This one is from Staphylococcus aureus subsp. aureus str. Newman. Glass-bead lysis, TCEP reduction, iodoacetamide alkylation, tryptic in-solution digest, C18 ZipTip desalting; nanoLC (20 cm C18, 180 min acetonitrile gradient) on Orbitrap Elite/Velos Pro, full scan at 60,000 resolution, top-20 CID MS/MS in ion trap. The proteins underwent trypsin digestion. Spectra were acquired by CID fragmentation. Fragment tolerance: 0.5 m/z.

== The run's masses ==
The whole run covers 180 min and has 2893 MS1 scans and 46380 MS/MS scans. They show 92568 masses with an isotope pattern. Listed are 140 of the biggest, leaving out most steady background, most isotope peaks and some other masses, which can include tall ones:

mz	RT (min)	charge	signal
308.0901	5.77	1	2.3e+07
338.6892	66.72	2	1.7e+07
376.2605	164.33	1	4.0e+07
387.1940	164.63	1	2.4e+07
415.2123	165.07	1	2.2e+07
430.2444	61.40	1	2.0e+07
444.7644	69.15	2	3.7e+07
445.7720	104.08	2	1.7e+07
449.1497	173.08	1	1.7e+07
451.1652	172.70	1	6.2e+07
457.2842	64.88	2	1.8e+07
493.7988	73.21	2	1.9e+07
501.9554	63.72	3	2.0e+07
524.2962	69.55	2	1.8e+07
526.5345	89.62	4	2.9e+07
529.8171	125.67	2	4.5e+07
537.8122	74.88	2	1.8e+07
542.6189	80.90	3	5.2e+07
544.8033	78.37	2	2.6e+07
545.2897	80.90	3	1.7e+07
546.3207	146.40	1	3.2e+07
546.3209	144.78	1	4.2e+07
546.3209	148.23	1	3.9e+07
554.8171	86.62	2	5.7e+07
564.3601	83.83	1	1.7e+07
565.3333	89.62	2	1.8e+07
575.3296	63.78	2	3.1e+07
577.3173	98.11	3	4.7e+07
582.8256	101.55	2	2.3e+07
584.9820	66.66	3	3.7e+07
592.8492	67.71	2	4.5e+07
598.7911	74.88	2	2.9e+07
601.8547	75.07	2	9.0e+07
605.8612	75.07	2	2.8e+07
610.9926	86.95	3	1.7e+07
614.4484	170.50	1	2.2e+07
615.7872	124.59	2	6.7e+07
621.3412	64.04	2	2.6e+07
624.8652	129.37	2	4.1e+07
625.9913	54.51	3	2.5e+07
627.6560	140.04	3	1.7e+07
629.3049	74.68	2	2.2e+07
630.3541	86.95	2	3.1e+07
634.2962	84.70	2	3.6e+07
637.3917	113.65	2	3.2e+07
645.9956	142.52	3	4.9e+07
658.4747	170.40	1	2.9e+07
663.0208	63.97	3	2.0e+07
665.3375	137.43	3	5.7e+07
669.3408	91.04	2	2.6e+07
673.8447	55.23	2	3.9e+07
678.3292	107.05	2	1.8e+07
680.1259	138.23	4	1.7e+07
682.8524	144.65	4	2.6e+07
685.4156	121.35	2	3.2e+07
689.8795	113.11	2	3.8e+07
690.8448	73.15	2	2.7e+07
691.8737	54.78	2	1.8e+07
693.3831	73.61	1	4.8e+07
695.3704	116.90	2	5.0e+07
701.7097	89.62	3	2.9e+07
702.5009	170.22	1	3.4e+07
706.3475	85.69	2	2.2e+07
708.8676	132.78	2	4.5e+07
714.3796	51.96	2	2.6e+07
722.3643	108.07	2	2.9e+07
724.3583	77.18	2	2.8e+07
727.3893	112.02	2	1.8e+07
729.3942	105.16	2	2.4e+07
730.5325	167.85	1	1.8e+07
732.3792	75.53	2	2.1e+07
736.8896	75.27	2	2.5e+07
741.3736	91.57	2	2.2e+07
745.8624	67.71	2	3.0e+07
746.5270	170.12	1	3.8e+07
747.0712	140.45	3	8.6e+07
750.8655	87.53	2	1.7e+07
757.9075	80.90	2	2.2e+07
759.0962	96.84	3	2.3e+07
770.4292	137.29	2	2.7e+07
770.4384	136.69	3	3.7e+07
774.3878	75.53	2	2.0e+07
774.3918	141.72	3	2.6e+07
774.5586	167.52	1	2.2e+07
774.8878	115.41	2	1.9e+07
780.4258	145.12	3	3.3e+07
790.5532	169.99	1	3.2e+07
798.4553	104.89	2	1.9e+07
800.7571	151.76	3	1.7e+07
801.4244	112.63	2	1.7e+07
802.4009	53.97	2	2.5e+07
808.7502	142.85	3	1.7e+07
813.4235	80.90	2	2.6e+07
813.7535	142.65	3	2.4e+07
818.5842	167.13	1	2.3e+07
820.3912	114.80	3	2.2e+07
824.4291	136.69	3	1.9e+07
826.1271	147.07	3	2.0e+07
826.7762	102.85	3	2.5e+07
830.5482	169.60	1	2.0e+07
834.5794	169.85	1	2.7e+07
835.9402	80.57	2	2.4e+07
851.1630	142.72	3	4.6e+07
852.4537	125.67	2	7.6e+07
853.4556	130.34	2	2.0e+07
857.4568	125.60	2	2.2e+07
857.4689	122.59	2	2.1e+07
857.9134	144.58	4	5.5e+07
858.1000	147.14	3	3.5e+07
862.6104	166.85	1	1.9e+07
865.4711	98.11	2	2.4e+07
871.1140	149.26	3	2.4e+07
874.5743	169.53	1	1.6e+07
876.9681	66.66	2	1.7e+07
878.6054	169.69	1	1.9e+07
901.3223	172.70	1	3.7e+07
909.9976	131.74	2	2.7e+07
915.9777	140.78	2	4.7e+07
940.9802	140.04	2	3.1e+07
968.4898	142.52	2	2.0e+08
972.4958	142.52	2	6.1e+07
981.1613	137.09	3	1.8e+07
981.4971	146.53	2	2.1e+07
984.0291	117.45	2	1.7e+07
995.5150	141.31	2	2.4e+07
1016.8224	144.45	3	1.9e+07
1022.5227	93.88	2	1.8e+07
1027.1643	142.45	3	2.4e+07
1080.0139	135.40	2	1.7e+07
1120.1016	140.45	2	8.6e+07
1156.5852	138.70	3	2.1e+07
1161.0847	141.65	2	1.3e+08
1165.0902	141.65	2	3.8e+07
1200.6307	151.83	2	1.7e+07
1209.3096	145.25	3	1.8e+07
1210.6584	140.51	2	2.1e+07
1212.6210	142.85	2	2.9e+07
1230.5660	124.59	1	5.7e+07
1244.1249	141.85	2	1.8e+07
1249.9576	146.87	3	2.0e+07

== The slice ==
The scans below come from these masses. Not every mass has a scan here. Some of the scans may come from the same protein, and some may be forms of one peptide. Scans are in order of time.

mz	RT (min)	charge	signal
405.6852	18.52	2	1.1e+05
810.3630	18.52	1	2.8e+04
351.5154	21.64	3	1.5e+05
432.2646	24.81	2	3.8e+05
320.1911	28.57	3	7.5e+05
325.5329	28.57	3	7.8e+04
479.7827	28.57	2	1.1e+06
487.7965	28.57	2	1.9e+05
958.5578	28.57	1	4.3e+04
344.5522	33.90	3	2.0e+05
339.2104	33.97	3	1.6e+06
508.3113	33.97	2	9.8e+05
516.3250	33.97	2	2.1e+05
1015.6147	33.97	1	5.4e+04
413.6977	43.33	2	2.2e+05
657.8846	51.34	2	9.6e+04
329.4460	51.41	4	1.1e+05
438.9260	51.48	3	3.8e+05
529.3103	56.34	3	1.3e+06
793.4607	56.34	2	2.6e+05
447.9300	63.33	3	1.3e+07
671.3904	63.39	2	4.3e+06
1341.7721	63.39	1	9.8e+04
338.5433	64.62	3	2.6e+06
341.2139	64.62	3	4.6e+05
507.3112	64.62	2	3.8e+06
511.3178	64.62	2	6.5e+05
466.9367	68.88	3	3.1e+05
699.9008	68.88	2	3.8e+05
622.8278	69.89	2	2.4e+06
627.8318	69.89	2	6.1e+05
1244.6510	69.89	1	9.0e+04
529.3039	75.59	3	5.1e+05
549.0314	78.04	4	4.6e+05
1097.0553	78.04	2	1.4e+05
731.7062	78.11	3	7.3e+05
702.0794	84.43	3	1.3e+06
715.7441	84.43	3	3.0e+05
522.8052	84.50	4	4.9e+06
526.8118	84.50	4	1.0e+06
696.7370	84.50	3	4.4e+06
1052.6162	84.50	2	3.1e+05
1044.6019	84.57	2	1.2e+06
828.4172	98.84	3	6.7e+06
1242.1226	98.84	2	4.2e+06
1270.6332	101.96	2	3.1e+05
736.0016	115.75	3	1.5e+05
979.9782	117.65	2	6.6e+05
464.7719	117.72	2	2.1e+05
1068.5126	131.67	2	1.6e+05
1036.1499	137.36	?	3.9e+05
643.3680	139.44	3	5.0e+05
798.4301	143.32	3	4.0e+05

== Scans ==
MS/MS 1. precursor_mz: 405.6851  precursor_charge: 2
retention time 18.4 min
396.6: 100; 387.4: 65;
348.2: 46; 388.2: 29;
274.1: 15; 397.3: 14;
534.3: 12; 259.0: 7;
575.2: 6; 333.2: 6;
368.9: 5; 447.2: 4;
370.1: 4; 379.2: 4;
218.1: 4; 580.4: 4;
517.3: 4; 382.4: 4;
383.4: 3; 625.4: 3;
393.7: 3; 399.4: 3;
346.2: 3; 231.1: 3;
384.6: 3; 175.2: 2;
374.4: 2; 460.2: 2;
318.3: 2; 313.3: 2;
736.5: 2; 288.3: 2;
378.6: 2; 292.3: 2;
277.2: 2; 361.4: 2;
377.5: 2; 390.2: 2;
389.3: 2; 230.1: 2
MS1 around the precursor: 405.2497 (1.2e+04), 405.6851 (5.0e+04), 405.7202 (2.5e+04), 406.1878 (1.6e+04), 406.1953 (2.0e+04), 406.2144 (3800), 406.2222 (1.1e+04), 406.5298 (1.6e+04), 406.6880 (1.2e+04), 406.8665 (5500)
Peptide: EFSNDAK (0.98)
Identified fragments: 396.6 = parent-H2O++ | 534.3 = y5+ | 259.0 = b2-H2O+ | 575.2 = b5-H2O+ | 333.2 = y3+ | 447.2 = y4+ | 218.1 = y2+ | 517.3 = y5-NH3+ | 346.2 = b3-H2O+ | 460.2 = b4-H2O+ | 277.2 = b2+

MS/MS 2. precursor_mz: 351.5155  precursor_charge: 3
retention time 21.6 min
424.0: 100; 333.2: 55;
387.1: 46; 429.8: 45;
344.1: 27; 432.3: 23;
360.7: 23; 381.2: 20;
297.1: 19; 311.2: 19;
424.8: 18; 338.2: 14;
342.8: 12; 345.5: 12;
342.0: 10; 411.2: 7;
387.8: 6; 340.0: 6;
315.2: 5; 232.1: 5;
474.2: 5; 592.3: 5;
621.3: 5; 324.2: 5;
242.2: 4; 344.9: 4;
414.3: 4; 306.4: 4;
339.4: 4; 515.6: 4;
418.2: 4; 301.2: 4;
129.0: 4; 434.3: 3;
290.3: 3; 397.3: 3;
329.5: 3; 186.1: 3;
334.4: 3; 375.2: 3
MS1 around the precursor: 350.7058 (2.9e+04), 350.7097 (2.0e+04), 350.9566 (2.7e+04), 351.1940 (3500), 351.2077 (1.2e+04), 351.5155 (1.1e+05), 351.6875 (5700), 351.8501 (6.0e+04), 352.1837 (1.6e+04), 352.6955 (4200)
Peptide: GKQC(cam)FVTGR (0.99)
Identified fragments: 333.2 = y3+ | 432.3 = y4+ | 360.7 = b6++ | 297.1 = b3-NH3+ | 311.2 = b5++ | 345.5 = parent-H2O+++ | 411.2 = b7++ | 315.2 = y3-H2O+ | 232.1 = y2+ | 474.2 = b4+ | 621.3 = b5+ | 434.3 = y7++ | 290.3 = y5++ | 186.1 = b2+

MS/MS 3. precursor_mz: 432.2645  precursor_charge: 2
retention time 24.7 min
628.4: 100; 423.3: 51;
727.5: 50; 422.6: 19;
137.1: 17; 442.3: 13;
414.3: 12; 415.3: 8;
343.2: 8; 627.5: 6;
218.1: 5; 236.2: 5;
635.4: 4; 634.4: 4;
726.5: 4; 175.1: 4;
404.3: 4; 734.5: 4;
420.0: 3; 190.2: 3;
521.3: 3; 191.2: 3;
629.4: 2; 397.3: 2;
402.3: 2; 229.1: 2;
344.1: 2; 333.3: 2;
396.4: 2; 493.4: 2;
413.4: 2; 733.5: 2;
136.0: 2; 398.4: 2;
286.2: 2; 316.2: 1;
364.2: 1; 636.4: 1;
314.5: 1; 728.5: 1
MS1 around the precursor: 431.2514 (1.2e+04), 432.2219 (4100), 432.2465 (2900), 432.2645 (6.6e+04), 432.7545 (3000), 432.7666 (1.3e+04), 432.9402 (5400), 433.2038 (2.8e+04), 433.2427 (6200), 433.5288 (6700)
Peptide: K(+8)VWVSAR(+10) (0.98)
Identified fragments: 628.4 = y5+ | 423.3 = parent-H2O++ | 727.5 = y6+ | 442.3 = y4+ | 343.2 = y3+ | 218.1 = b2-H2O+ | 236.2 = b2+ | 404.3 = b3-H2O+ | 521.3 = b4+ | 629.4 = y5+ isotope | 728.5 = y6+ isotope

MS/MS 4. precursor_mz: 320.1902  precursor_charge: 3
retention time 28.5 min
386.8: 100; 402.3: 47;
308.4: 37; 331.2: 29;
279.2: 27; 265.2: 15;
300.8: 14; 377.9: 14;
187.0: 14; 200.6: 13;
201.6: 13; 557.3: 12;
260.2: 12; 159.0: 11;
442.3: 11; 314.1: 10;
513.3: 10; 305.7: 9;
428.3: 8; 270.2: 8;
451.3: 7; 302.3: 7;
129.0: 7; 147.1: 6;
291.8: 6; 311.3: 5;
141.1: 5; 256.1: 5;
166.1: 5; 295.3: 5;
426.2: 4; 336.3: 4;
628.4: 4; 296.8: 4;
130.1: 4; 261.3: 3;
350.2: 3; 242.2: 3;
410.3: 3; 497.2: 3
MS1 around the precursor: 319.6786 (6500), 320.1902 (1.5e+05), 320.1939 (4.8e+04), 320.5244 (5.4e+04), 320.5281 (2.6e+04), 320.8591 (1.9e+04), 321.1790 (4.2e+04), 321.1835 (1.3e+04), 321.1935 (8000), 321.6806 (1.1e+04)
Peptide: GEKLEAAIK (0.99)
Identified fragments: 386.8 = y7++ | 402.3 = y4+ | 331.2 = y3+ | 279.2 = b5++ | 377.9 = y7-H2O++ | 187.0 = b2+ | 557.3 = b5+ | 260.2 = y2+ | 159.0 = a2+ | 442.3 = y8-H2O++ | 513.3 = y5-H2O+ | 305.7 = b6-H2O++ | 428.3 = b4+ | 270.2 = b5-H2O++ | 451.3 = y8++ | 147.1 = y1+ | 628.4 = b6+ | 350.2 = b7++ | 242.2 = y2-H2O+ | 410.3 = b4-H2O+

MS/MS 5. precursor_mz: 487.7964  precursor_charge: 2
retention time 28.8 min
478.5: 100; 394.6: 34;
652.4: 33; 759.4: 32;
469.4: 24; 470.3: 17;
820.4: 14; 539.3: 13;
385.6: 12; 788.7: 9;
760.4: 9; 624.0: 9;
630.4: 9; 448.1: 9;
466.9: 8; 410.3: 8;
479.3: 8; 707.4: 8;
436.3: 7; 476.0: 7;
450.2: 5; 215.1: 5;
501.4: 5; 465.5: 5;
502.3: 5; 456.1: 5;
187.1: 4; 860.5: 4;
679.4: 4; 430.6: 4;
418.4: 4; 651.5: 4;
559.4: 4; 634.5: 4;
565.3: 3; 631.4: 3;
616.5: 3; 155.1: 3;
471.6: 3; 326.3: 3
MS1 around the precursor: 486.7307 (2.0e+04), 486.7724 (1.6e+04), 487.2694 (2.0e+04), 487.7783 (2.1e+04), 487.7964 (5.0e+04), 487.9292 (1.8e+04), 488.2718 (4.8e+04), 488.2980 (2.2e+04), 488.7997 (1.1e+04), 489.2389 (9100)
Peptide: GEK(+8)LEAAIK(+8) (0.99)
Identified fragments: 478.5 = parent-H2O++ | 394.6 = y7++ | 652.4 = y6+ | 820.4 = b8+ | 539.3 = y5+ | 788.7 = y7+ | 410.3 = y4+ | 707.4 = b7+ | 436.3 = b4+ | 187.1 = b2+ | 679.4 = a7+ | 418.4 = b4-H2O+ | 634.5 = y6-H2O+ | 565.3 = b5+ | 155.1 = y1+

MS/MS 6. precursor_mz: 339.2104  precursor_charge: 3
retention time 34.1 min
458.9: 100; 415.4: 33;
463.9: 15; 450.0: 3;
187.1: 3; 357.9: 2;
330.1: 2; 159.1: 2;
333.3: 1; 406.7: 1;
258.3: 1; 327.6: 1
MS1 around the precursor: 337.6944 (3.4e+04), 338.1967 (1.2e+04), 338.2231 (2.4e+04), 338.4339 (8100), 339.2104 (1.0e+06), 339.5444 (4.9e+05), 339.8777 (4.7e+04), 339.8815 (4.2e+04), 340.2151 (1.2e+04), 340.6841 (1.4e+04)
Peptide: VSDKINVIK (0.90)
Identified fragments: 458.9 = y8++ | 415.4 = y7++ | 450.0 = y8-H2O++ | 187.1 = b2+ | 357.9 = y6++

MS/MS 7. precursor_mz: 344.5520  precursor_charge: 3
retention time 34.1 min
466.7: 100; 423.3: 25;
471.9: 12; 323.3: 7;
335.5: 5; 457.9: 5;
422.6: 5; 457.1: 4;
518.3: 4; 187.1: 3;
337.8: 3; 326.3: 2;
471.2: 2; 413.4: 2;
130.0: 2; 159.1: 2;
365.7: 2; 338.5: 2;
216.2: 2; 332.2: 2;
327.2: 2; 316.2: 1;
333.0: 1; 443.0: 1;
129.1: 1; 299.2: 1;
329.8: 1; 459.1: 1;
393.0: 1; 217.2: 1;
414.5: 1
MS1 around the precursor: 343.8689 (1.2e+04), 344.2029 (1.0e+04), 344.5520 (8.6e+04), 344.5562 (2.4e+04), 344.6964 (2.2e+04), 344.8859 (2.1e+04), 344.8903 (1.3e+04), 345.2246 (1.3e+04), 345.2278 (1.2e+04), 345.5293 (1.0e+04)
Compared with scan 6, this peptide measures about 16.02 Da heavier. Recurring here: scan 6's b2+. Moved by the same mass, divided by the ion's charge: that scan's y7++ to 423.3, y8++ to 466.7.
Peptide: VSDK(+8)INVIK(+8) (0.90)
Identified fragments: 466.7 = y8++ | 423.3 = y7++ | 457.9 = y8-H2O++ | 187.1 = b2+

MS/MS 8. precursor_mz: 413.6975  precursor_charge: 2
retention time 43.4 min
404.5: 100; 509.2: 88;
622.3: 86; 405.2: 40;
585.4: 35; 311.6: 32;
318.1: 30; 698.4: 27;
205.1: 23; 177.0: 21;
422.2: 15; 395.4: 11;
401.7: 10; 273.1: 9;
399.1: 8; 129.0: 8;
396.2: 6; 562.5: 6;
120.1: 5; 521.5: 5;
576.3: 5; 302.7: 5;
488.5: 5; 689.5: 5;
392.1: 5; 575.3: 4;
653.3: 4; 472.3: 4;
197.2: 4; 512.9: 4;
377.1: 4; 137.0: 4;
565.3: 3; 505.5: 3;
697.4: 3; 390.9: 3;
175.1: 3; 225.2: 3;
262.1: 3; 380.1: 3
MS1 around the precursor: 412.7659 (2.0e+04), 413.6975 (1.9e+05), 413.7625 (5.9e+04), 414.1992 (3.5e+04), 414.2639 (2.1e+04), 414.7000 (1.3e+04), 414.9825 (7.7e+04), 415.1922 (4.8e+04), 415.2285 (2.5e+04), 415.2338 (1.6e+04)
Peptide: GFLSC(cam)SR (0.99)
Identified fragments: 404.5 = parent-H2O++ | 509.2 = y4+ | 622.3 = y5+ | 311.6 = y5++ | 318.1 = b3+ | 205.1 = b2+ | 177.0 = a2+ | 422.2 = y3+ | 120.1 = imm(F) | 565.3 = b5+ | 175.1 = y1+ | 262.1 = y2+

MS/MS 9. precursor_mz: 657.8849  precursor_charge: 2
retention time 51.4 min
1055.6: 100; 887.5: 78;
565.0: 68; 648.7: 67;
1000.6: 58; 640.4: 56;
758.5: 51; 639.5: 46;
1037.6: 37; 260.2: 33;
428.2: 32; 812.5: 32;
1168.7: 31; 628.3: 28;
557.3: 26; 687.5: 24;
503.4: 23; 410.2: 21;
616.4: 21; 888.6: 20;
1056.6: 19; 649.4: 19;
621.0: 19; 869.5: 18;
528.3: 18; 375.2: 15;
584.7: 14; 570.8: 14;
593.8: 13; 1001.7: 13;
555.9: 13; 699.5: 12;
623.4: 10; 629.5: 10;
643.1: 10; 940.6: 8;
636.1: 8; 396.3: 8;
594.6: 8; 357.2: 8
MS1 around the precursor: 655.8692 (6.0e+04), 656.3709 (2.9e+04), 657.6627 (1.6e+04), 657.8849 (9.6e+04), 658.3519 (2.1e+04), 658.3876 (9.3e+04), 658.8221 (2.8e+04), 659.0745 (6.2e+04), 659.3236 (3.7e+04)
Compared with scan 4, the neutral mass is about 356.21 Da heavier. Shared peaks include that scan's b4+, b5+, b6+ and y2+. Shifted by that mass, divided by the ion's charge: scan 4's b7++ to 528.3 (b10++ here), y1+ to 503.4 (y4+ here), y3+ to 687.5 (y6+ here), y4+ to 758.5 (y7+ here), y7++ to 565.0 (y10++ here).
Peptide: GEKLEAAIKDLK (0.99)
Identified fragments: 1055.6 = b10+ | 887.5 = y8+ | 565.0 = y10++ | 648.7 = parent-H2O++ | 1000.6 = y9+ | 758.5 = y7+ | 1037.6 = b10-H2O+ | 260.2 = y2+ | 428.2 = b4+ | 812.5 = b8+ | 1168.7 = b11+ | 628.3 = b6+ | 557.3 = b5+ | 687.5 = y6+ | 503.4 = y4+ | 410.2 = b4-H2O+ | 616.4 = y5+ | 888.6 = y8+ isotope | 1056.6 = b10+ isotope | 869.5 = y8-H2O+ | 528.3 = b10++ | 375.2 = y3+ | 1001.7 = y9+ isotope | 555.9 = y10-H2O++ | 699.5 = b7+ | 629.5 = b6+ isotope | 940.6 = b9+ | 357.2 = y3-H2O+

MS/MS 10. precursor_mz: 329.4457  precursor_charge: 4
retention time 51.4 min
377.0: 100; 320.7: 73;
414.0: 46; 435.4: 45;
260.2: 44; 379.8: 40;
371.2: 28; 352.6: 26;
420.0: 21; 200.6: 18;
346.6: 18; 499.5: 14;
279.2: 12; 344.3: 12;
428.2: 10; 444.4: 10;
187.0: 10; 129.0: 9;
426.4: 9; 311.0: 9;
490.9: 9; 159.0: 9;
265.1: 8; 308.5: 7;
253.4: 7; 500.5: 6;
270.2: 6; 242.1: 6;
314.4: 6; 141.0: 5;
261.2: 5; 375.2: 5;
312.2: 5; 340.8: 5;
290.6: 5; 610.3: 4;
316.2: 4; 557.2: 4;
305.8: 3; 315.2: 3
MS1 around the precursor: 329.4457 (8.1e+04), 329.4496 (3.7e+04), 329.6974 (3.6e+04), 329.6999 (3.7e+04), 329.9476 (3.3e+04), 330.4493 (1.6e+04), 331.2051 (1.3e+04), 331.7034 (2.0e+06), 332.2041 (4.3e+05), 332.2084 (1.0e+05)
Same neutral mass as scan 9, in a different charge state and at about the same time. Recurring here: scan 9's b4+, b5+, y2+ and y3+.
Peptide: GEKLEAAIKDLK (0.99)
Identified fragments: 377.0 = y10+++ | 435.4 = y8-H2O++ | 260.2 = y2+ | 379.8 = y7++ | 352.6 = b10+++ | 420.0 = y11+++ | 279.2 = b5++ | 344.3 = y6++ | 428.2 = b4+ | 444.4 = y8++ | 187.0 = b2+ | 129.0 = y1-H2O+ | 159.0 = a2+ | 242.1 = y2-H2O+ | 375.2 = y3+ | 610.3 = b6-H2O+ | 557.2 = b5+

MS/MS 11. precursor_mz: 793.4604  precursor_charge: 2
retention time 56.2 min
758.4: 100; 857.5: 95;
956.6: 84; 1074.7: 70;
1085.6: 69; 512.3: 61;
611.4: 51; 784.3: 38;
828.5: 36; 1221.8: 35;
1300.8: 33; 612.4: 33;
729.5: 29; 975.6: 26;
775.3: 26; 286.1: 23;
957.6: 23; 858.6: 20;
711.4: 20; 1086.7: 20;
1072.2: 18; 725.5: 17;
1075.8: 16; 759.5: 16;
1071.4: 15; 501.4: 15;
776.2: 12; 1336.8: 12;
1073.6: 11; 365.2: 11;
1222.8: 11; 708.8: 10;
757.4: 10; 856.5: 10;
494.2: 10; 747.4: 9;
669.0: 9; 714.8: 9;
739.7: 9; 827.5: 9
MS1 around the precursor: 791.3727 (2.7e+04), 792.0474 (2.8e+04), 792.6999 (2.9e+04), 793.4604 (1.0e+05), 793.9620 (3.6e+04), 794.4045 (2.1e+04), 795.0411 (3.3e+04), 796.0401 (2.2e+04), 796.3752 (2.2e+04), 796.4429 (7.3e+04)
Peptide: K(+8)LDK(+8)EVVFVPETR(+10) (0.99)
Identified fragments: 758.4 = y6+ | 857.5 = y7+ | 956.6 = y8+ | 1074.7 = b9+ | 1085.6 = y9+ | 512.3 = y4+ | 611.4 = y5+ | 784.3 = parent-H2O++ | 828.5 = b7+ | 1221.8 = y10+ | 1300.8 = b11+ | 729.5 = b6+ | 975.6 = b8+ | 286.1 = y2+ | 858.6 = y7+ isotope | 711.4 = b6-H2O+ | 1086.7 = y9+ isotope | 725.5 = y12++ | 1075.8 = b9+ isotope | 759.5 = y6+ isotope | 501.4 = b4+ | 1336.8 = y11+ | 365.2 = b3+ | 1222.8 = y10+ isotope | 494.2 = y4-H2O+ | 669.0 = y11++

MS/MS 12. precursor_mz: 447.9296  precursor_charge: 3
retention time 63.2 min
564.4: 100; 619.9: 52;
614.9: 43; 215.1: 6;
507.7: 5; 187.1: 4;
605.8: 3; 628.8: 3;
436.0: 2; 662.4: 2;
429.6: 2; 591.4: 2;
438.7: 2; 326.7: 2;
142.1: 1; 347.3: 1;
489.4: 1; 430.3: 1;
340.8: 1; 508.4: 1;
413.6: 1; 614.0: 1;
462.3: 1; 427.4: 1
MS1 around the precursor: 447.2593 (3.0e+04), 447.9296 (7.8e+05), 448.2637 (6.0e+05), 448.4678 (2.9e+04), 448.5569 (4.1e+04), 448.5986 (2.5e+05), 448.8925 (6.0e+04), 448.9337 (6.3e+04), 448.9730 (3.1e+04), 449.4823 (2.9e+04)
Peptide: LTLRPVAEDLSK (0.99)
Identified fragments: 564.4 = y10++ | 614.9 = y11++ | 215.1 = b2+ | 507.7 = y9++ | 605.8 = y11-H2O++ | 591.4 = y5+

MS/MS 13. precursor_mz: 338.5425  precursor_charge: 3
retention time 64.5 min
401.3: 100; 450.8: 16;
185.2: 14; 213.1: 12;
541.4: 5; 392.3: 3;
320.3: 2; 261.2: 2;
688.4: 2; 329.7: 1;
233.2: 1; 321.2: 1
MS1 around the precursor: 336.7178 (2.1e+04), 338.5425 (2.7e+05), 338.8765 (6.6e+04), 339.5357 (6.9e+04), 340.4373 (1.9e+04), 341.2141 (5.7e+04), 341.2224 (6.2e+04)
Peptide: IVLFSHLGK (0.99)
Identified fragments: 401.3 = y7++ | 450.8 = y8++ | 185.2 = a2+ | 213.1 = b2+ | 541.4 = y5+ | 392.3 = y7-H2O++ | 688.4 = y6+

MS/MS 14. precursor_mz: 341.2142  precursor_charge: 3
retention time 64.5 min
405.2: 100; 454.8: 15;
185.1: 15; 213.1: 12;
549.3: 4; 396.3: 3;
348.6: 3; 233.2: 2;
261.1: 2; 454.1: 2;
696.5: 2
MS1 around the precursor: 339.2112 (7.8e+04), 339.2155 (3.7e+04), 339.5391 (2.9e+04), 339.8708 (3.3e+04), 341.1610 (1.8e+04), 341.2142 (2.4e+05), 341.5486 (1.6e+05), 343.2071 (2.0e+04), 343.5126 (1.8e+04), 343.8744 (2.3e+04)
Compared with scan 13, the neutral mass is about 8.02 Da heavier. The peaks in common include scan 13's b2+. Moved by the same mass, divided by the ion's charge: that scan's y5+ to 549.3, y6+ to 696.5, y7++ to 405.2, y8++ to 454.8.
Peptide: IVLFSHLGK(+8) (0.99)
Identified fragments: 405.2 = y7++ | 454.8 = y8++ | 185.1 = a2+ | 213.1 = b2+ | 549.3 = y5+ | 396.3 = y7-H2O++ | 348.6 = y6++ | 696.5 = y6+

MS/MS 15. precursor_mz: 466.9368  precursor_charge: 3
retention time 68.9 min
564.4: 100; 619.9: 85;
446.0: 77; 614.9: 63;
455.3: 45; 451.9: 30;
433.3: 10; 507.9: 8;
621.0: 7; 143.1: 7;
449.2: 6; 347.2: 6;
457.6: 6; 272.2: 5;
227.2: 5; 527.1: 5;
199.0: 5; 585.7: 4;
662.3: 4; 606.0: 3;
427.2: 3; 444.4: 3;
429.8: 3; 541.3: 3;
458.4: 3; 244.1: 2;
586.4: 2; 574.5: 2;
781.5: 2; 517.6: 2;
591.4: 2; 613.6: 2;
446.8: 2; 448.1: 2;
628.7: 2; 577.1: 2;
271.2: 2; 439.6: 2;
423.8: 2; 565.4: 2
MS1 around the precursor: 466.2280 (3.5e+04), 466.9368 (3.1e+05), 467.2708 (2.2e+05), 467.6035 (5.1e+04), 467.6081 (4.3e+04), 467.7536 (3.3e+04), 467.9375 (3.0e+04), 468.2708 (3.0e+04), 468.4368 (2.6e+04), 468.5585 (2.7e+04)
Relative to scan 12, the neutral mass is about 57.02 Da heavier. The peaks in common include that scan's y9++, y10++ and y11++. Moved by the same mass: scan 12's b2+ to 272.2.
Peptide: (cam)-LTLRPVAEDLSK (0.85)
Identified fragments: 564.4 = y10++ | 614.9 = y11++ | 507.9 = y9++ | 143.1 = a1+ | 347.2 = y3+ | 272.2 = b2+ | 527.1 = b9++ | 662.3 = y6+ | 429.8 = y8++ | 541.3 = b4+ | 244.1 = a2+

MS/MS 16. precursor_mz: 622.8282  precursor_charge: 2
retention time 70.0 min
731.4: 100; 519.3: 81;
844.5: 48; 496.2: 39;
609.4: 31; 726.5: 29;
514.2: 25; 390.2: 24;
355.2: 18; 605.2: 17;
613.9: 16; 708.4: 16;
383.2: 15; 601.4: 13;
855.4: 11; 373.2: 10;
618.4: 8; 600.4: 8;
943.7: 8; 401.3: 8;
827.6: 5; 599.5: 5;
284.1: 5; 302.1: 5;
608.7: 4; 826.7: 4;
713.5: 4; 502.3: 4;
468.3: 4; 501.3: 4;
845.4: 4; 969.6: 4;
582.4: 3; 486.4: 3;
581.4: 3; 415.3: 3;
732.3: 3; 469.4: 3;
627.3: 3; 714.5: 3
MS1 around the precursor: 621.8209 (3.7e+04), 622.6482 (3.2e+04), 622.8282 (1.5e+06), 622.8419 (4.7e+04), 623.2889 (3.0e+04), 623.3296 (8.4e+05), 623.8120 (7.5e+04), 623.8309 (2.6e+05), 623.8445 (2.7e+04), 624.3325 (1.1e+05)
Peptide: EGDVLLVENTR (0.99)
Identified fragments: 731.4 = y6+ | 519.3 = y4+ | 844.5 = y7+ | 496.2 = b5-H2O+ | 609.4 = b6-H2O+ | 726.5 = b7+ | 514.2 = b5+ | 390.2 = y3+ | 613.9 = parent-H2O++ | 708.4 = b7-H2O+ | 383.2 = b4-H2O+ | 601.4 = y5-NH3+ | 855.4 = b8+ | 373.2 = a4+ or y3-NH3+ | 618.4 = y5+ | 600.4 = y5-H2O+ | 943.7 = y8+ | 401.3 = b4+ | 284.1 = b3-H2O+ | 302.1 = b3+ | 713.5 = y6-H2O+ | 502.3 = y4-NH3+ | 501.3 = y4-H2O+ | 845.4 = y7+ isotope | 969.6 = b9+ | 486.4 = a5+ | 732.3 = y6+ isotope | 627.3 = b6+

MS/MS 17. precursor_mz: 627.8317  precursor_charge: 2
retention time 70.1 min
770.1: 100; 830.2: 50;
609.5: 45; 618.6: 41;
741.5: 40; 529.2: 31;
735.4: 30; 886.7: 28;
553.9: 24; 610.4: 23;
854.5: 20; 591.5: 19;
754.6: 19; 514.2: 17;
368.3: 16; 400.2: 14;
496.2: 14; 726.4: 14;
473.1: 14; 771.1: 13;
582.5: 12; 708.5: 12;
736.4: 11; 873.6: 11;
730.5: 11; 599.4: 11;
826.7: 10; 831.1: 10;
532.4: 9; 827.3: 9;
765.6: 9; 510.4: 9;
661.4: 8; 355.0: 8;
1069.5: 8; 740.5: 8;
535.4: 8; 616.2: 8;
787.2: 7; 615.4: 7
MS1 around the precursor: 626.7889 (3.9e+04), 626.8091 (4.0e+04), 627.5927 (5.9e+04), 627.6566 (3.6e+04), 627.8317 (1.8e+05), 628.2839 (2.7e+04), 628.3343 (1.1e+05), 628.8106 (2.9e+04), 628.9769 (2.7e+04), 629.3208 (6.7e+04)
Compared with scan 16, the neutral mass is about 10.01 Da heavier. Shared peaks include scan 16's b5+ and b7+. Moved by the same mass: that scan's y3+ to 400.2, y4+ to 529.2, y6+ to 741.5, y7+ to 854.5.
Peptide: EGDVLLVENTR(+10) (0.80)
Identified fragments: 618.6 = parent-H2O++ | 741.5 = y6+ | 529.2 = y4+ | 854.5 = y7+ | 514.2 = b5+ | 400.2 = y3+ | 496.2 = b5-H2O+ | 726.4 = b7+ | 599.4 = a6+

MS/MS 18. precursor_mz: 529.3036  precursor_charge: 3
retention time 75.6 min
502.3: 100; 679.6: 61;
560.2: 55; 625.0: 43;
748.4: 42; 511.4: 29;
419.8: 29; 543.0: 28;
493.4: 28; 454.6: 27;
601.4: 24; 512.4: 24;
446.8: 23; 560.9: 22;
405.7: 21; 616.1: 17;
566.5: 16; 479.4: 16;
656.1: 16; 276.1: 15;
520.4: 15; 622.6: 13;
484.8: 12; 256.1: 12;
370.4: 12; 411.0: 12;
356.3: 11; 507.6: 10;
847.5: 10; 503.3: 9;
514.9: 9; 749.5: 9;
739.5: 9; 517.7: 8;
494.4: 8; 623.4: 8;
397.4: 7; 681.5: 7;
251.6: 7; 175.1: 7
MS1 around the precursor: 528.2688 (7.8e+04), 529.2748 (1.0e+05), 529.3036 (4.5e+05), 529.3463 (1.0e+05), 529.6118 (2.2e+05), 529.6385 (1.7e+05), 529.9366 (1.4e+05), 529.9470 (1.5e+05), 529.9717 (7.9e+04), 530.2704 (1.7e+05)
Peptide: (+26)-KLDKEVVFVPETR (0.90)
Identified fragments: 502.3 = y4+ | 748.4 = y6+ | 511.4 = b4+ | 419.8 = b7++ | 543.0 = b9++ | 493.4 = b8++ or b4-H2O+ | 601.4 = y5+ | 656.1 = b11++ | 276.1 = y2+ | 256.1 = b4++ | 370.4 = b6++ | 411.0 = b7-H2O++ | 847.5 = y7+ | 503.3 = y4+ isotope | 749.5 = y6+ isotope | 739.5 = b6+ | 251.6 = y4++ | 175.1 = y1+

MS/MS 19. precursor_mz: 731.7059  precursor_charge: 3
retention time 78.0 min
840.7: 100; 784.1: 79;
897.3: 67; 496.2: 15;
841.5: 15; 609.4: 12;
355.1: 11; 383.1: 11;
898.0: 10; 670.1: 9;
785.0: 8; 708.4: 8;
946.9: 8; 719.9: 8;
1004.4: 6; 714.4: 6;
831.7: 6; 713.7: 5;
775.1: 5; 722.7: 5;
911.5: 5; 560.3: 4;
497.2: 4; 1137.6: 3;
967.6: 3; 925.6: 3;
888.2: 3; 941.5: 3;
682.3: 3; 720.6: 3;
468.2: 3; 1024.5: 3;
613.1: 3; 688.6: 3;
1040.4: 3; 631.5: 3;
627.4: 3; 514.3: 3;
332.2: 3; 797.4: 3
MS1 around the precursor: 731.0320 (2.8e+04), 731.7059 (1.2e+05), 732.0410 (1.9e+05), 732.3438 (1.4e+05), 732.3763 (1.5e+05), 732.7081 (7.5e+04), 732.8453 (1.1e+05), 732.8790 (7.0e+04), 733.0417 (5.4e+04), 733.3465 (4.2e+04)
Peptide: EGDVLLVENTRYEDLDGKK (0.99)
Identified fragments: 840.7 = y14++ | 784.1 = y13++ | 897.3 = y15++ | 496.2 = b5-H2O+ | 609.4 = b6-H2O+ | 383.1 = b4-H2O+ | 670.1 = y11++ | 708.4 = b7-H2O+ | 560.3 = y5+ | 497.2 = b5-H2O+ isotope | 967.6 = y8+ | 613.1 = y10++ | 627.4 = b6+ | 514.3 = b5+ | 332.2 = y3+

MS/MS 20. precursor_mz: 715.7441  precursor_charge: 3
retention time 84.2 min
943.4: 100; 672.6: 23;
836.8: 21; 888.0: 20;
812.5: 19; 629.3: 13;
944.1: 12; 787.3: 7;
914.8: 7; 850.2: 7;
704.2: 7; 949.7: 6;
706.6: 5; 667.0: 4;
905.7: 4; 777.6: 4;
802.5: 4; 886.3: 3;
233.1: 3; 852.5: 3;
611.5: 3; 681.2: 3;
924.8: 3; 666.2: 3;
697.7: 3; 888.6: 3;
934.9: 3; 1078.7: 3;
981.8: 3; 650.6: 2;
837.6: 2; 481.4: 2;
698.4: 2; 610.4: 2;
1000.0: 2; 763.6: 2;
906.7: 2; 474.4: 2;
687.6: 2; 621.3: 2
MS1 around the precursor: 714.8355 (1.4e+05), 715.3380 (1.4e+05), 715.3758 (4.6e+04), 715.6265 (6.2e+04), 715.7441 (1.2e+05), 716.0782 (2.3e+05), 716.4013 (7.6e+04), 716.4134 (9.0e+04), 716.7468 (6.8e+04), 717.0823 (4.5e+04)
Peptide: FIGGVVNDPH(cam)KPVVAILGGAK (0.45); or FIGGVVNDPHK(cam)PVVAILGGAK (0.30)
The site of the modification is ambiguous.
Identified fragments for the first candidate: 943.4 = y19++ | 672.6 = y13++ | 836.8 = y16++ | 629.3 = y19+++ or y7+ | 787.3 = y15++ | 914.8 = y18++ | 802.5 = b8+ | 886.3 = y17++ | 924.8 = y10+ | 474.4 = b5+ | 687.6 = b7+

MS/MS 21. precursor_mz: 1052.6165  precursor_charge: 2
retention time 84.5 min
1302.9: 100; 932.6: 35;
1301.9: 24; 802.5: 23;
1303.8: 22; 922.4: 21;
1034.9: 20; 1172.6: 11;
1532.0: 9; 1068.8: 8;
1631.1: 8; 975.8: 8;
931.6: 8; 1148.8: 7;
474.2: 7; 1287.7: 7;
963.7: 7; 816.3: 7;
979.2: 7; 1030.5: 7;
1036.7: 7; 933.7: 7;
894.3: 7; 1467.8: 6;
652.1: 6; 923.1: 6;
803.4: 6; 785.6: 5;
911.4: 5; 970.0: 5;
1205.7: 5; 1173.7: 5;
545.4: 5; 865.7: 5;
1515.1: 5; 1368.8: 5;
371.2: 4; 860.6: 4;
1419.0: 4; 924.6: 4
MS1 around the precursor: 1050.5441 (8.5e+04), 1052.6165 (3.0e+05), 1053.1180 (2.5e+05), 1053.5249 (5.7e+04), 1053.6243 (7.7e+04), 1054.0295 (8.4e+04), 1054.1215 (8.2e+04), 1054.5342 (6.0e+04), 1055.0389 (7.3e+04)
Peptide: FIGGVVNDPHK(+8)PVVAILGGAK(+8) (0.99)
Identified fragments: 1302.9 = y13+ | 932.6 = y10+ | 802.5 = b8+ | 1303.8 = y13+ isotope | 922.4 = y19++ | 1172.6 = b11+ | 1532.0 = y15+ | 1068.8 = y11+ | 1631.1 = y16+ | 975.8 = b20++ | 474.2 = b5+ | 979.2 = y20++ | 1036.7 = b10+ | 933.7 = y10+ isotope | 894.3 = y18++ | 1467.8 = b14+ | 652.1 = y13++ | 803.4 = b8+ isotope | 785.6 = b8-NH3+ | 1205.7 = y12+ | 1173.7 = b11+ isotope | 545.4 = a6+ | 865.7 = y17++ | 1368.8 = b13+

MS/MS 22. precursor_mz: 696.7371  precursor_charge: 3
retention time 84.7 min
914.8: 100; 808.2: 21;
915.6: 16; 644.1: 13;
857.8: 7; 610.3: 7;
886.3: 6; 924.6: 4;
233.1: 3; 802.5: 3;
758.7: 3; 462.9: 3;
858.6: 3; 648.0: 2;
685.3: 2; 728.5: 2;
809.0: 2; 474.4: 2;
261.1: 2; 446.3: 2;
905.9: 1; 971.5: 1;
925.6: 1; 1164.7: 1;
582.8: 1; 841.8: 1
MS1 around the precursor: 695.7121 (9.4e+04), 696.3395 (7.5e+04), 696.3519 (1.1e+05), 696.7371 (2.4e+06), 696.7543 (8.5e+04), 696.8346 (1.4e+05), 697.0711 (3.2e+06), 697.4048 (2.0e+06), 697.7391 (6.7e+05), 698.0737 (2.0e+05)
Relative to scan 21, this peptide measures about 16.03 Da lighter. Shared peaks include that scan's b8+. Moved by the same mass, divided by the ion's charge: scan 21's y13++ to 644.1, y17++ to 857.8, y18++ to 886.3, y19++ to 914.8.
Peptide: FIGGVVNDPHKPVVAILGGAK (0.90)
Identified fragments: 914.8 = y19++ | 808.2 = y16++ | 644.1 = y13++ | 857.8 = y17++ | 610.3 = y19+++ | 886.3 = y18++ | 924.6 = y10+ | 233.1 = a2+ | 802.5 = b8+ | 758.7 = y15++ | 462.9 = y10++ | 728.5 = y8+ | 925.6 = y10+ isotope | 1164.7 = b11+

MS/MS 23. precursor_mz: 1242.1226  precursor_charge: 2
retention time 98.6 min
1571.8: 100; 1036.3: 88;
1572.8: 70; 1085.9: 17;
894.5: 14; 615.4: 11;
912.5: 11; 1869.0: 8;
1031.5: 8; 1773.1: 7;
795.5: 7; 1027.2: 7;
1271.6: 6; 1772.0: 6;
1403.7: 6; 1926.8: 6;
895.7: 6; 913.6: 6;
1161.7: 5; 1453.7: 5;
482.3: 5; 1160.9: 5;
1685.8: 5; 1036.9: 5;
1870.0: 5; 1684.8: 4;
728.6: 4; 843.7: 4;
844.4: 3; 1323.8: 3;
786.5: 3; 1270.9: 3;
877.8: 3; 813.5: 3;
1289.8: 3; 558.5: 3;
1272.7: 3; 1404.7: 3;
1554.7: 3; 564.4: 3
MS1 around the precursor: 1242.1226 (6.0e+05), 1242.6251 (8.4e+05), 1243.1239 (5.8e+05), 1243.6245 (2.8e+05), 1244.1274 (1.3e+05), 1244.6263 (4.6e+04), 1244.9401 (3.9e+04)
Peptide: ITVVPSDSIPADQEGMDIGPNTVK (0.99)
Identified fragments: 1571.8 = y15+ | 1036.3 = y20++ | 1572.8 = y15+ isotope | 1085.9 = y21++ | 894.5 = b9-H2O+ | 615.4 = y6+ | 912.5 = b9+ | 1869.0 = b18+ | 1031.5 = y10+ | 1773.1 = y17+ isotope | 1027.2 = y20-H2O++ | 1271.6 = y12-NH3+ | 1772.0 = y17+ | 1403.7 = y13+ | 895.7 = b9-H2O+ isotope | 913.6 = b9+ isotope | 482.3 = a5+ | 1685.8 = y16+ isotope | 1684.8 = y16+ | 728.6 = y7+ | 843.7 = y8+ | 1323.8 = b13+ | 786.5 = y15++ | 558.5 = y5+ | 1272.7 = y12-NH3+ isotope | 1404.7 = y13+ isotope | 1554.7 = y15-NH3+

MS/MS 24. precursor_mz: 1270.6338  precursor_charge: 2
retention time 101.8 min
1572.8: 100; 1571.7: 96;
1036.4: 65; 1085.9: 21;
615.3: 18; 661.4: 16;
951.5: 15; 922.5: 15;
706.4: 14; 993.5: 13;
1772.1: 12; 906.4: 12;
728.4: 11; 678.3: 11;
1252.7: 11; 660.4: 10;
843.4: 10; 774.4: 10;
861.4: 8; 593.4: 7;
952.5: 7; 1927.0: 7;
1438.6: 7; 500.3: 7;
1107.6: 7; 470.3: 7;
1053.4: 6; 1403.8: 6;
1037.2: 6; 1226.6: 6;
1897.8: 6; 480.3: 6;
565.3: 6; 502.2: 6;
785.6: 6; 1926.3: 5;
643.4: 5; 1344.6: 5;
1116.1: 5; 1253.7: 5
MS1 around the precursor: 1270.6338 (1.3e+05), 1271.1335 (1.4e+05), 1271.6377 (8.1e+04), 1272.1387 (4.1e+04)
Peptide: (cam)-ITVVPSDSIPADQEGMDIGPNTVK (0.35)
Identified fragments: 1572.8 = y15+ isotope | 1571.7 = y15+ | 1036.4 = y20++ | 1085.9 = y21++ | 615.3 = y6+ | 951.5 = b9-H2O+ | 728.4 = y7+ | 1252.7 = b12+ | 843.4 = y8+ | 952.5 = b9-H2O+ isotope | 470.3 = b4+ | 1403.8 = y13+ | 1897.8 = a18+ | 1253.7 = b12+ isotope

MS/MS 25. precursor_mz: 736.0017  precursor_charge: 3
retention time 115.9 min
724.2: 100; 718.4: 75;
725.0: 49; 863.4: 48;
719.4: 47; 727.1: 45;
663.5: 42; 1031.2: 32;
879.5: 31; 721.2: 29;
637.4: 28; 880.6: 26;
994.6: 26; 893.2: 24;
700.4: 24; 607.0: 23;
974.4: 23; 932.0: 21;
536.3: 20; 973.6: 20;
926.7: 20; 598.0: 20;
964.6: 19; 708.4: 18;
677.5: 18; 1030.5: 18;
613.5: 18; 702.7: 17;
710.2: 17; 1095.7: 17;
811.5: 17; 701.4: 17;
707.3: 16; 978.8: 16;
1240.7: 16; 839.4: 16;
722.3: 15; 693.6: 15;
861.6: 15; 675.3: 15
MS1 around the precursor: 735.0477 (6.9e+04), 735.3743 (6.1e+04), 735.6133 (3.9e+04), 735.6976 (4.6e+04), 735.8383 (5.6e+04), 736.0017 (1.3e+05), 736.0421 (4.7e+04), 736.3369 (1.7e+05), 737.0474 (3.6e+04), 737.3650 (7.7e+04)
Peptide: QHQIENDVFTMYDYFQK (0.99)
Identified fragments: 863.4 = y6+ | 663.5 = b11-H2O++ | 994.6 = y7+ | 893.2 = b14++ | 700.4 = y5+ | 607.0 = b10++ | 598.0 = b10-H2O++ | 964.6 = b8+ | 1030.5 = b16++ or y16-H2O++ | 1095.7 = y8+ | 811.5 = b13++ | 693.6 = y16+++

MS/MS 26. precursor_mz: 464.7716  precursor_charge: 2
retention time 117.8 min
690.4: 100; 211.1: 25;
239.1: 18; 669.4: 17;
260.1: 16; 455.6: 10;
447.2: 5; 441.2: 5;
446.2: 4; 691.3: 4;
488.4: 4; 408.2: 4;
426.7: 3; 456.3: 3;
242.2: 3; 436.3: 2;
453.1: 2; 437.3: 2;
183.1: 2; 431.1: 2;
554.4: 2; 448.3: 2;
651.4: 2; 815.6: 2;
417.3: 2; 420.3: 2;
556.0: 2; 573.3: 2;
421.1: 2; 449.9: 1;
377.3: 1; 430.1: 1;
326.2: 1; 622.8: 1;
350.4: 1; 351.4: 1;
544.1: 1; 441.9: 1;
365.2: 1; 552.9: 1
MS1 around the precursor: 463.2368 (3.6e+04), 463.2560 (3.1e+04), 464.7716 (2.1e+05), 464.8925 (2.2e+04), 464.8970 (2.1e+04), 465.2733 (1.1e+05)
Peptide: no confident match

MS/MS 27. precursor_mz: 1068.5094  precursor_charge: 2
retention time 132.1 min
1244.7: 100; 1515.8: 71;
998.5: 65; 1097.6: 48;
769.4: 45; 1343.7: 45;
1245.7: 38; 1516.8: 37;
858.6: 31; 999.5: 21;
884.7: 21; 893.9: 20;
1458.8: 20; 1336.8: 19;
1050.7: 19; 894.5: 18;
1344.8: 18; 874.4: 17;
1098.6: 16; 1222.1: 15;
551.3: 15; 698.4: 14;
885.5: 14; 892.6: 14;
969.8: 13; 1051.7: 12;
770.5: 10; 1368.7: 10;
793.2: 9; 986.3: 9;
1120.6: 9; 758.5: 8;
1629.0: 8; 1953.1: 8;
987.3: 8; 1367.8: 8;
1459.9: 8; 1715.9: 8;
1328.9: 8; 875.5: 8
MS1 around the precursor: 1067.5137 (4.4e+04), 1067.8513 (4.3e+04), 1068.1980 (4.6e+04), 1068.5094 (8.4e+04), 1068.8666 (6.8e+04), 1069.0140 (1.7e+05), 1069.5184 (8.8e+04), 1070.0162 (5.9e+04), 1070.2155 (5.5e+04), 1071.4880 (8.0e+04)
Peptide: YWASLGDVFVNDAFGTAHR(+10) (0.99)
Identified fragments: 1244.7 = y11+ | 1515.8 = y14+ | 998.5 = y9+ | 1097.6 = y10+ | 769.4 = y7+ | 1343.7 = y12+ | 1245.7 = y11+ isotope | 1516.8 = y14+ isotope | 858.6 = y16++ | 999.5 = y9+ isotope | 884.7 = y8+ | 1458.8 = y13+ | 1344.8 = y12+ isotope | 874.4 = b8-H2O+ | 1098.6 = y10+ isotope | 551.3 = y5+ | 698.4 = y6+ | 885.5 = y8+ isotope | 892.6 = b8+ | 770.5 = y7+ isotope | 1120.6 = b10-H2O+ | 758.5 = y14++ | 1629.0 = y15+ | 1367.8 = b12+ | 1459.9 = y13+ isotope | 1715.9 = y16+ | 875.5 = b8-H2O+ isotope

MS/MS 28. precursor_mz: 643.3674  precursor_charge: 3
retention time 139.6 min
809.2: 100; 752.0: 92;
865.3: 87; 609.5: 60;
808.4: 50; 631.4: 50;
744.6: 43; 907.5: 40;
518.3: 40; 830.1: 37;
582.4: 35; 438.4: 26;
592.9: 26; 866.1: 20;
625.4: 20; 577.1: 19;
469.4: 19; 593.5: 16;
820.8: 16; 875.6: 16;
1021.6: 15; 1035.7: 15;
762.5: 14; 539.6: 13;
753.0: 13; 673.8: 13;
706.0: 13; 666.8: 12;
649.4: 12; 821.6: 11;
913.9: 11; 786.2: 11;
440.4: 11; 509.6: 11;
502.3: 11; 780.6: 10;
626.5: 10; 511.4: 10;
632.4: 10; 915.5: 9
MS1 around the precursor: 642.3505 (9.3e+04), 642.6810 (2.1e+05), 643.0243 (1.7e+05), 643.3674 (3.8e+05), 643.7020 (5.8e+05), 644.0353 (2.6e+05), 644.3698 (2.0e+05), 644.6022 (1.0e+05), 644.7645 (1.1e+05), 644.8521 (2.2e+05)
Peptide: (cam)-IVQALPTIQYIIEQGGK (0.60)
Identified fragments: 631.4 = y6+ | 744.6 = y7+ | 907.5 = y8+ | 518.3 = y5+ | 830.1 = y15++ | 582.4 = b5+ | 438.4 = b8-H2O++ | 592.9 = b10++ | 625.4 = y11++ | 469.4 = b4+ | 875.6 = b8-H2O+ | 1021.6 = b9+ | 1035.7 = y9+ | 762.5 = b7-H2O+ | 706.0 = b12++ | 649.4 = b11++ | 780.6 = b7+ | 511.4 = b9++ | 632.4 = y6+ isotope

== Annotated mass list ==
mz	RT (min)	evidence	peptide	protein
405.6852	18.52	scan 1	EFSNDAK	pgk
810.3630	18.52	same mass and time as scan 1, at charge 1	EFSNDAK	pgk
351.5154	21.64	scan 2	GKQC(cam)FVTGR	rpmB
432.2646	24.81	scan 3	K(+8)VWVSAR(+10)	rpmB
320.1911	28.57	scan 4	GEKLEAAIK	pgk
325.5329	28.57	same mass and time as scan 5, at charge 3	GEK(+8)LEAAIK(+8)	pgk
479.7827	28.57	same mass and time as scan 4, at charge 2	GEKLEAAIK	pgk
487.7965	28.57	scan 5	GEK(+8)LEAAIK(+8)	pgk
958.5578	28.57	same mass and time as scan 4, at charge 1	GEKLEAAIK	pgk
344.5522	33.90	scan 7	VSDK(+8)INVIK(+8)	pgk
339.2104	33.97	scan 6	VSDKINVIK	pgk
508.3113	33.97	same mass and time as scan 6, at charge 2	VSDKINVIK	pgk
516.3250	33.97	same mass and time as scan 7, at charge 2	VSDK(+8)INVIK(+8)	pgk
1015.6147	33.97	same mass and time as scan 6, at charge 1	VSDKINVIK	pgk
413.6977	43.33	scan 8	GFLSC(cam)SR	Uncharacterized protein (A0A0H3K768)
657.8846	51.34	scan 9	GEKLEAAIKDLK	pgk
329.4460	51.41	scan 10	GEKLEAAIKDLK	pgk
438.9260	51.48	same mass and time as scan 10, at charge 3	GEKLEAAIKDLK	pgk
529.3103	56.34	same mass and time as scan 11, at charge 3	K(+8)LDK(+8)EVVFVPETR(+10)	pgk
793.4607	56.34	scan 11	K(+8)LDK(+8)EVVFVPETR(+10)	pgk
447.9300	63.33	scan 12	LTLRPVAEDLSK	pgk
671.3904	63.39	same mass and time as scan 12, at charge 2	LTLRPVAEDLSK	pgk
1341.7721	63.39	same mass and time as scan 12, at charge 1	LTLRPVAEDLSK	pgk
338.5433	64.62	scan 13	IVLFSHLGK	pgk
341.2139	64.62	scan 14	IVLFSHLGK(+8)	pgk
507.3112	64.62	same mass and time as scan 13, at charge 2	IVLFSHLGK	pgk
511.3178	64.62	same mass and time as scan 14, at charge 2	IVLFSHLGK(+8)	pgk
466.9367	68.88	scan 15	(cam)-LTLRPVAEDLSK	pgk
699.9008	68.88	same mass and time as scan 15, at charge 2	(cam)-LTLRPVAEDLSK	pgk
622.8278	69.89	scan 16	EGDVLLVENTR	pgk
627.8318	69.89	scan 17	EGDVLLVENTR(+10) (uncertain)	pgk, if the peptide is right
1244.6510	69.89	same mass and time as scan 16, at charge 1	EGDVLLVENTR	pgk
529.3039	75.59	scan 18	(+26)-KLDKEVVFVPETR	pgk
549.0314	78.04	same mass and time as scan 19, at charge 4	EGDVLLVENTRYEDLDGKK	pgk
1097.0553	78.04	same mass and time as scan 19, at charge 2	EGDVLLVENTRYEDLDGKK	pgk
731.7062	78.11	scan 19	EGDVLLVENTRYEDLDGKK	pgk
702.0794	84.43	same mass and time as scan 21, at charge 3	FIGGVVNDPHK(+8)PVVAILGGAK(+8)	pgk
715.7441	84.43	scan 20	FIGGVVNDPH(cam)KPVVAILGGAK (only a guess)	pgk, if the peptide is right
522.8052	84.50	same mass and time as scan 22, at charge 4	FIGGVVNDPHKPVVAILGGAK	pgk
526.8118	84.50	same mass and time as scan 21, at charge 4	FIGGVVNDPHK(+8)PVVAILGGAK(+8)	pgk
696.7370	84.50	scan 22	FIGGVVNDPHKPVVAILGGAK	pgk
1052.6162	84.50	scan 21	FIGGVVNDPHK(+8)PVVAILGGAK(+8)	pgk
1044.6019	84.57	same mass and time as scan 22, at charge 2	FIGGVVNDPHKPVVAILGGAK	pgk
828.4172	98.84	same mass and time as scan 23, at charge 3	ITVVPSDSIPADQEGMDIGPNTVK	pgk
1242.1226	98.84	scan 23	ITVVPSDSIPADQEGMDIGPNTVK	pgk
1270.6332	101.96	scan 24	(cam)-ITVVPSDSIPADQEGMDIGPNTVK (only a guess)	pgk, if the peptide is right
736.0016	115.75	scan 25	QHQIENDVFTMYDYFQK	Uncharacterized protein (A0A0H3K768)
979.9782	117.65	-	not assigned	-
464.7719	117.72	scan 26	not assigned	-
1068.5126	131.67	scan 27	YWASLGDVFVNDAFGTAHR(+10)	pgk
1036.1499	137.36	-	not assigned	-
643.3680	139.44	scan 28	(cam)-IVQALPTIQYIIEQGGK (uncertain)	pgk, if the peptide is right
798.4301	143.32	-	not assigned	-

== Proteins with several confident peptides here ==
- Scans 1, 4, 5, 6, 7, 9, 10, 11, 12, 13, 14, 15, 16, 18, 19, 21, 22, 23 and 27: 12 peptides of Phosphoglycerate kinase (pgk, A6QF82). These scans cover residues 54-62, 72-127, 138-156, 182-211 and 273-303 of its 396 residues. Scans 17, 20, 24 and 28 may belong here too.
- Scans 2 and 3: 2 peptides of Large ribosomal subunit protein bL28 (rpmB, A6QGC4). These scans cover residues 2-10 and 46-52 of its 62 residues.
- Scans 8 and 25: 2 peptides of Uncharacterized protein (NWMN_0526, A0A0H3K768). These scans cover residues 51-67 and 144-150 of its 490 residues.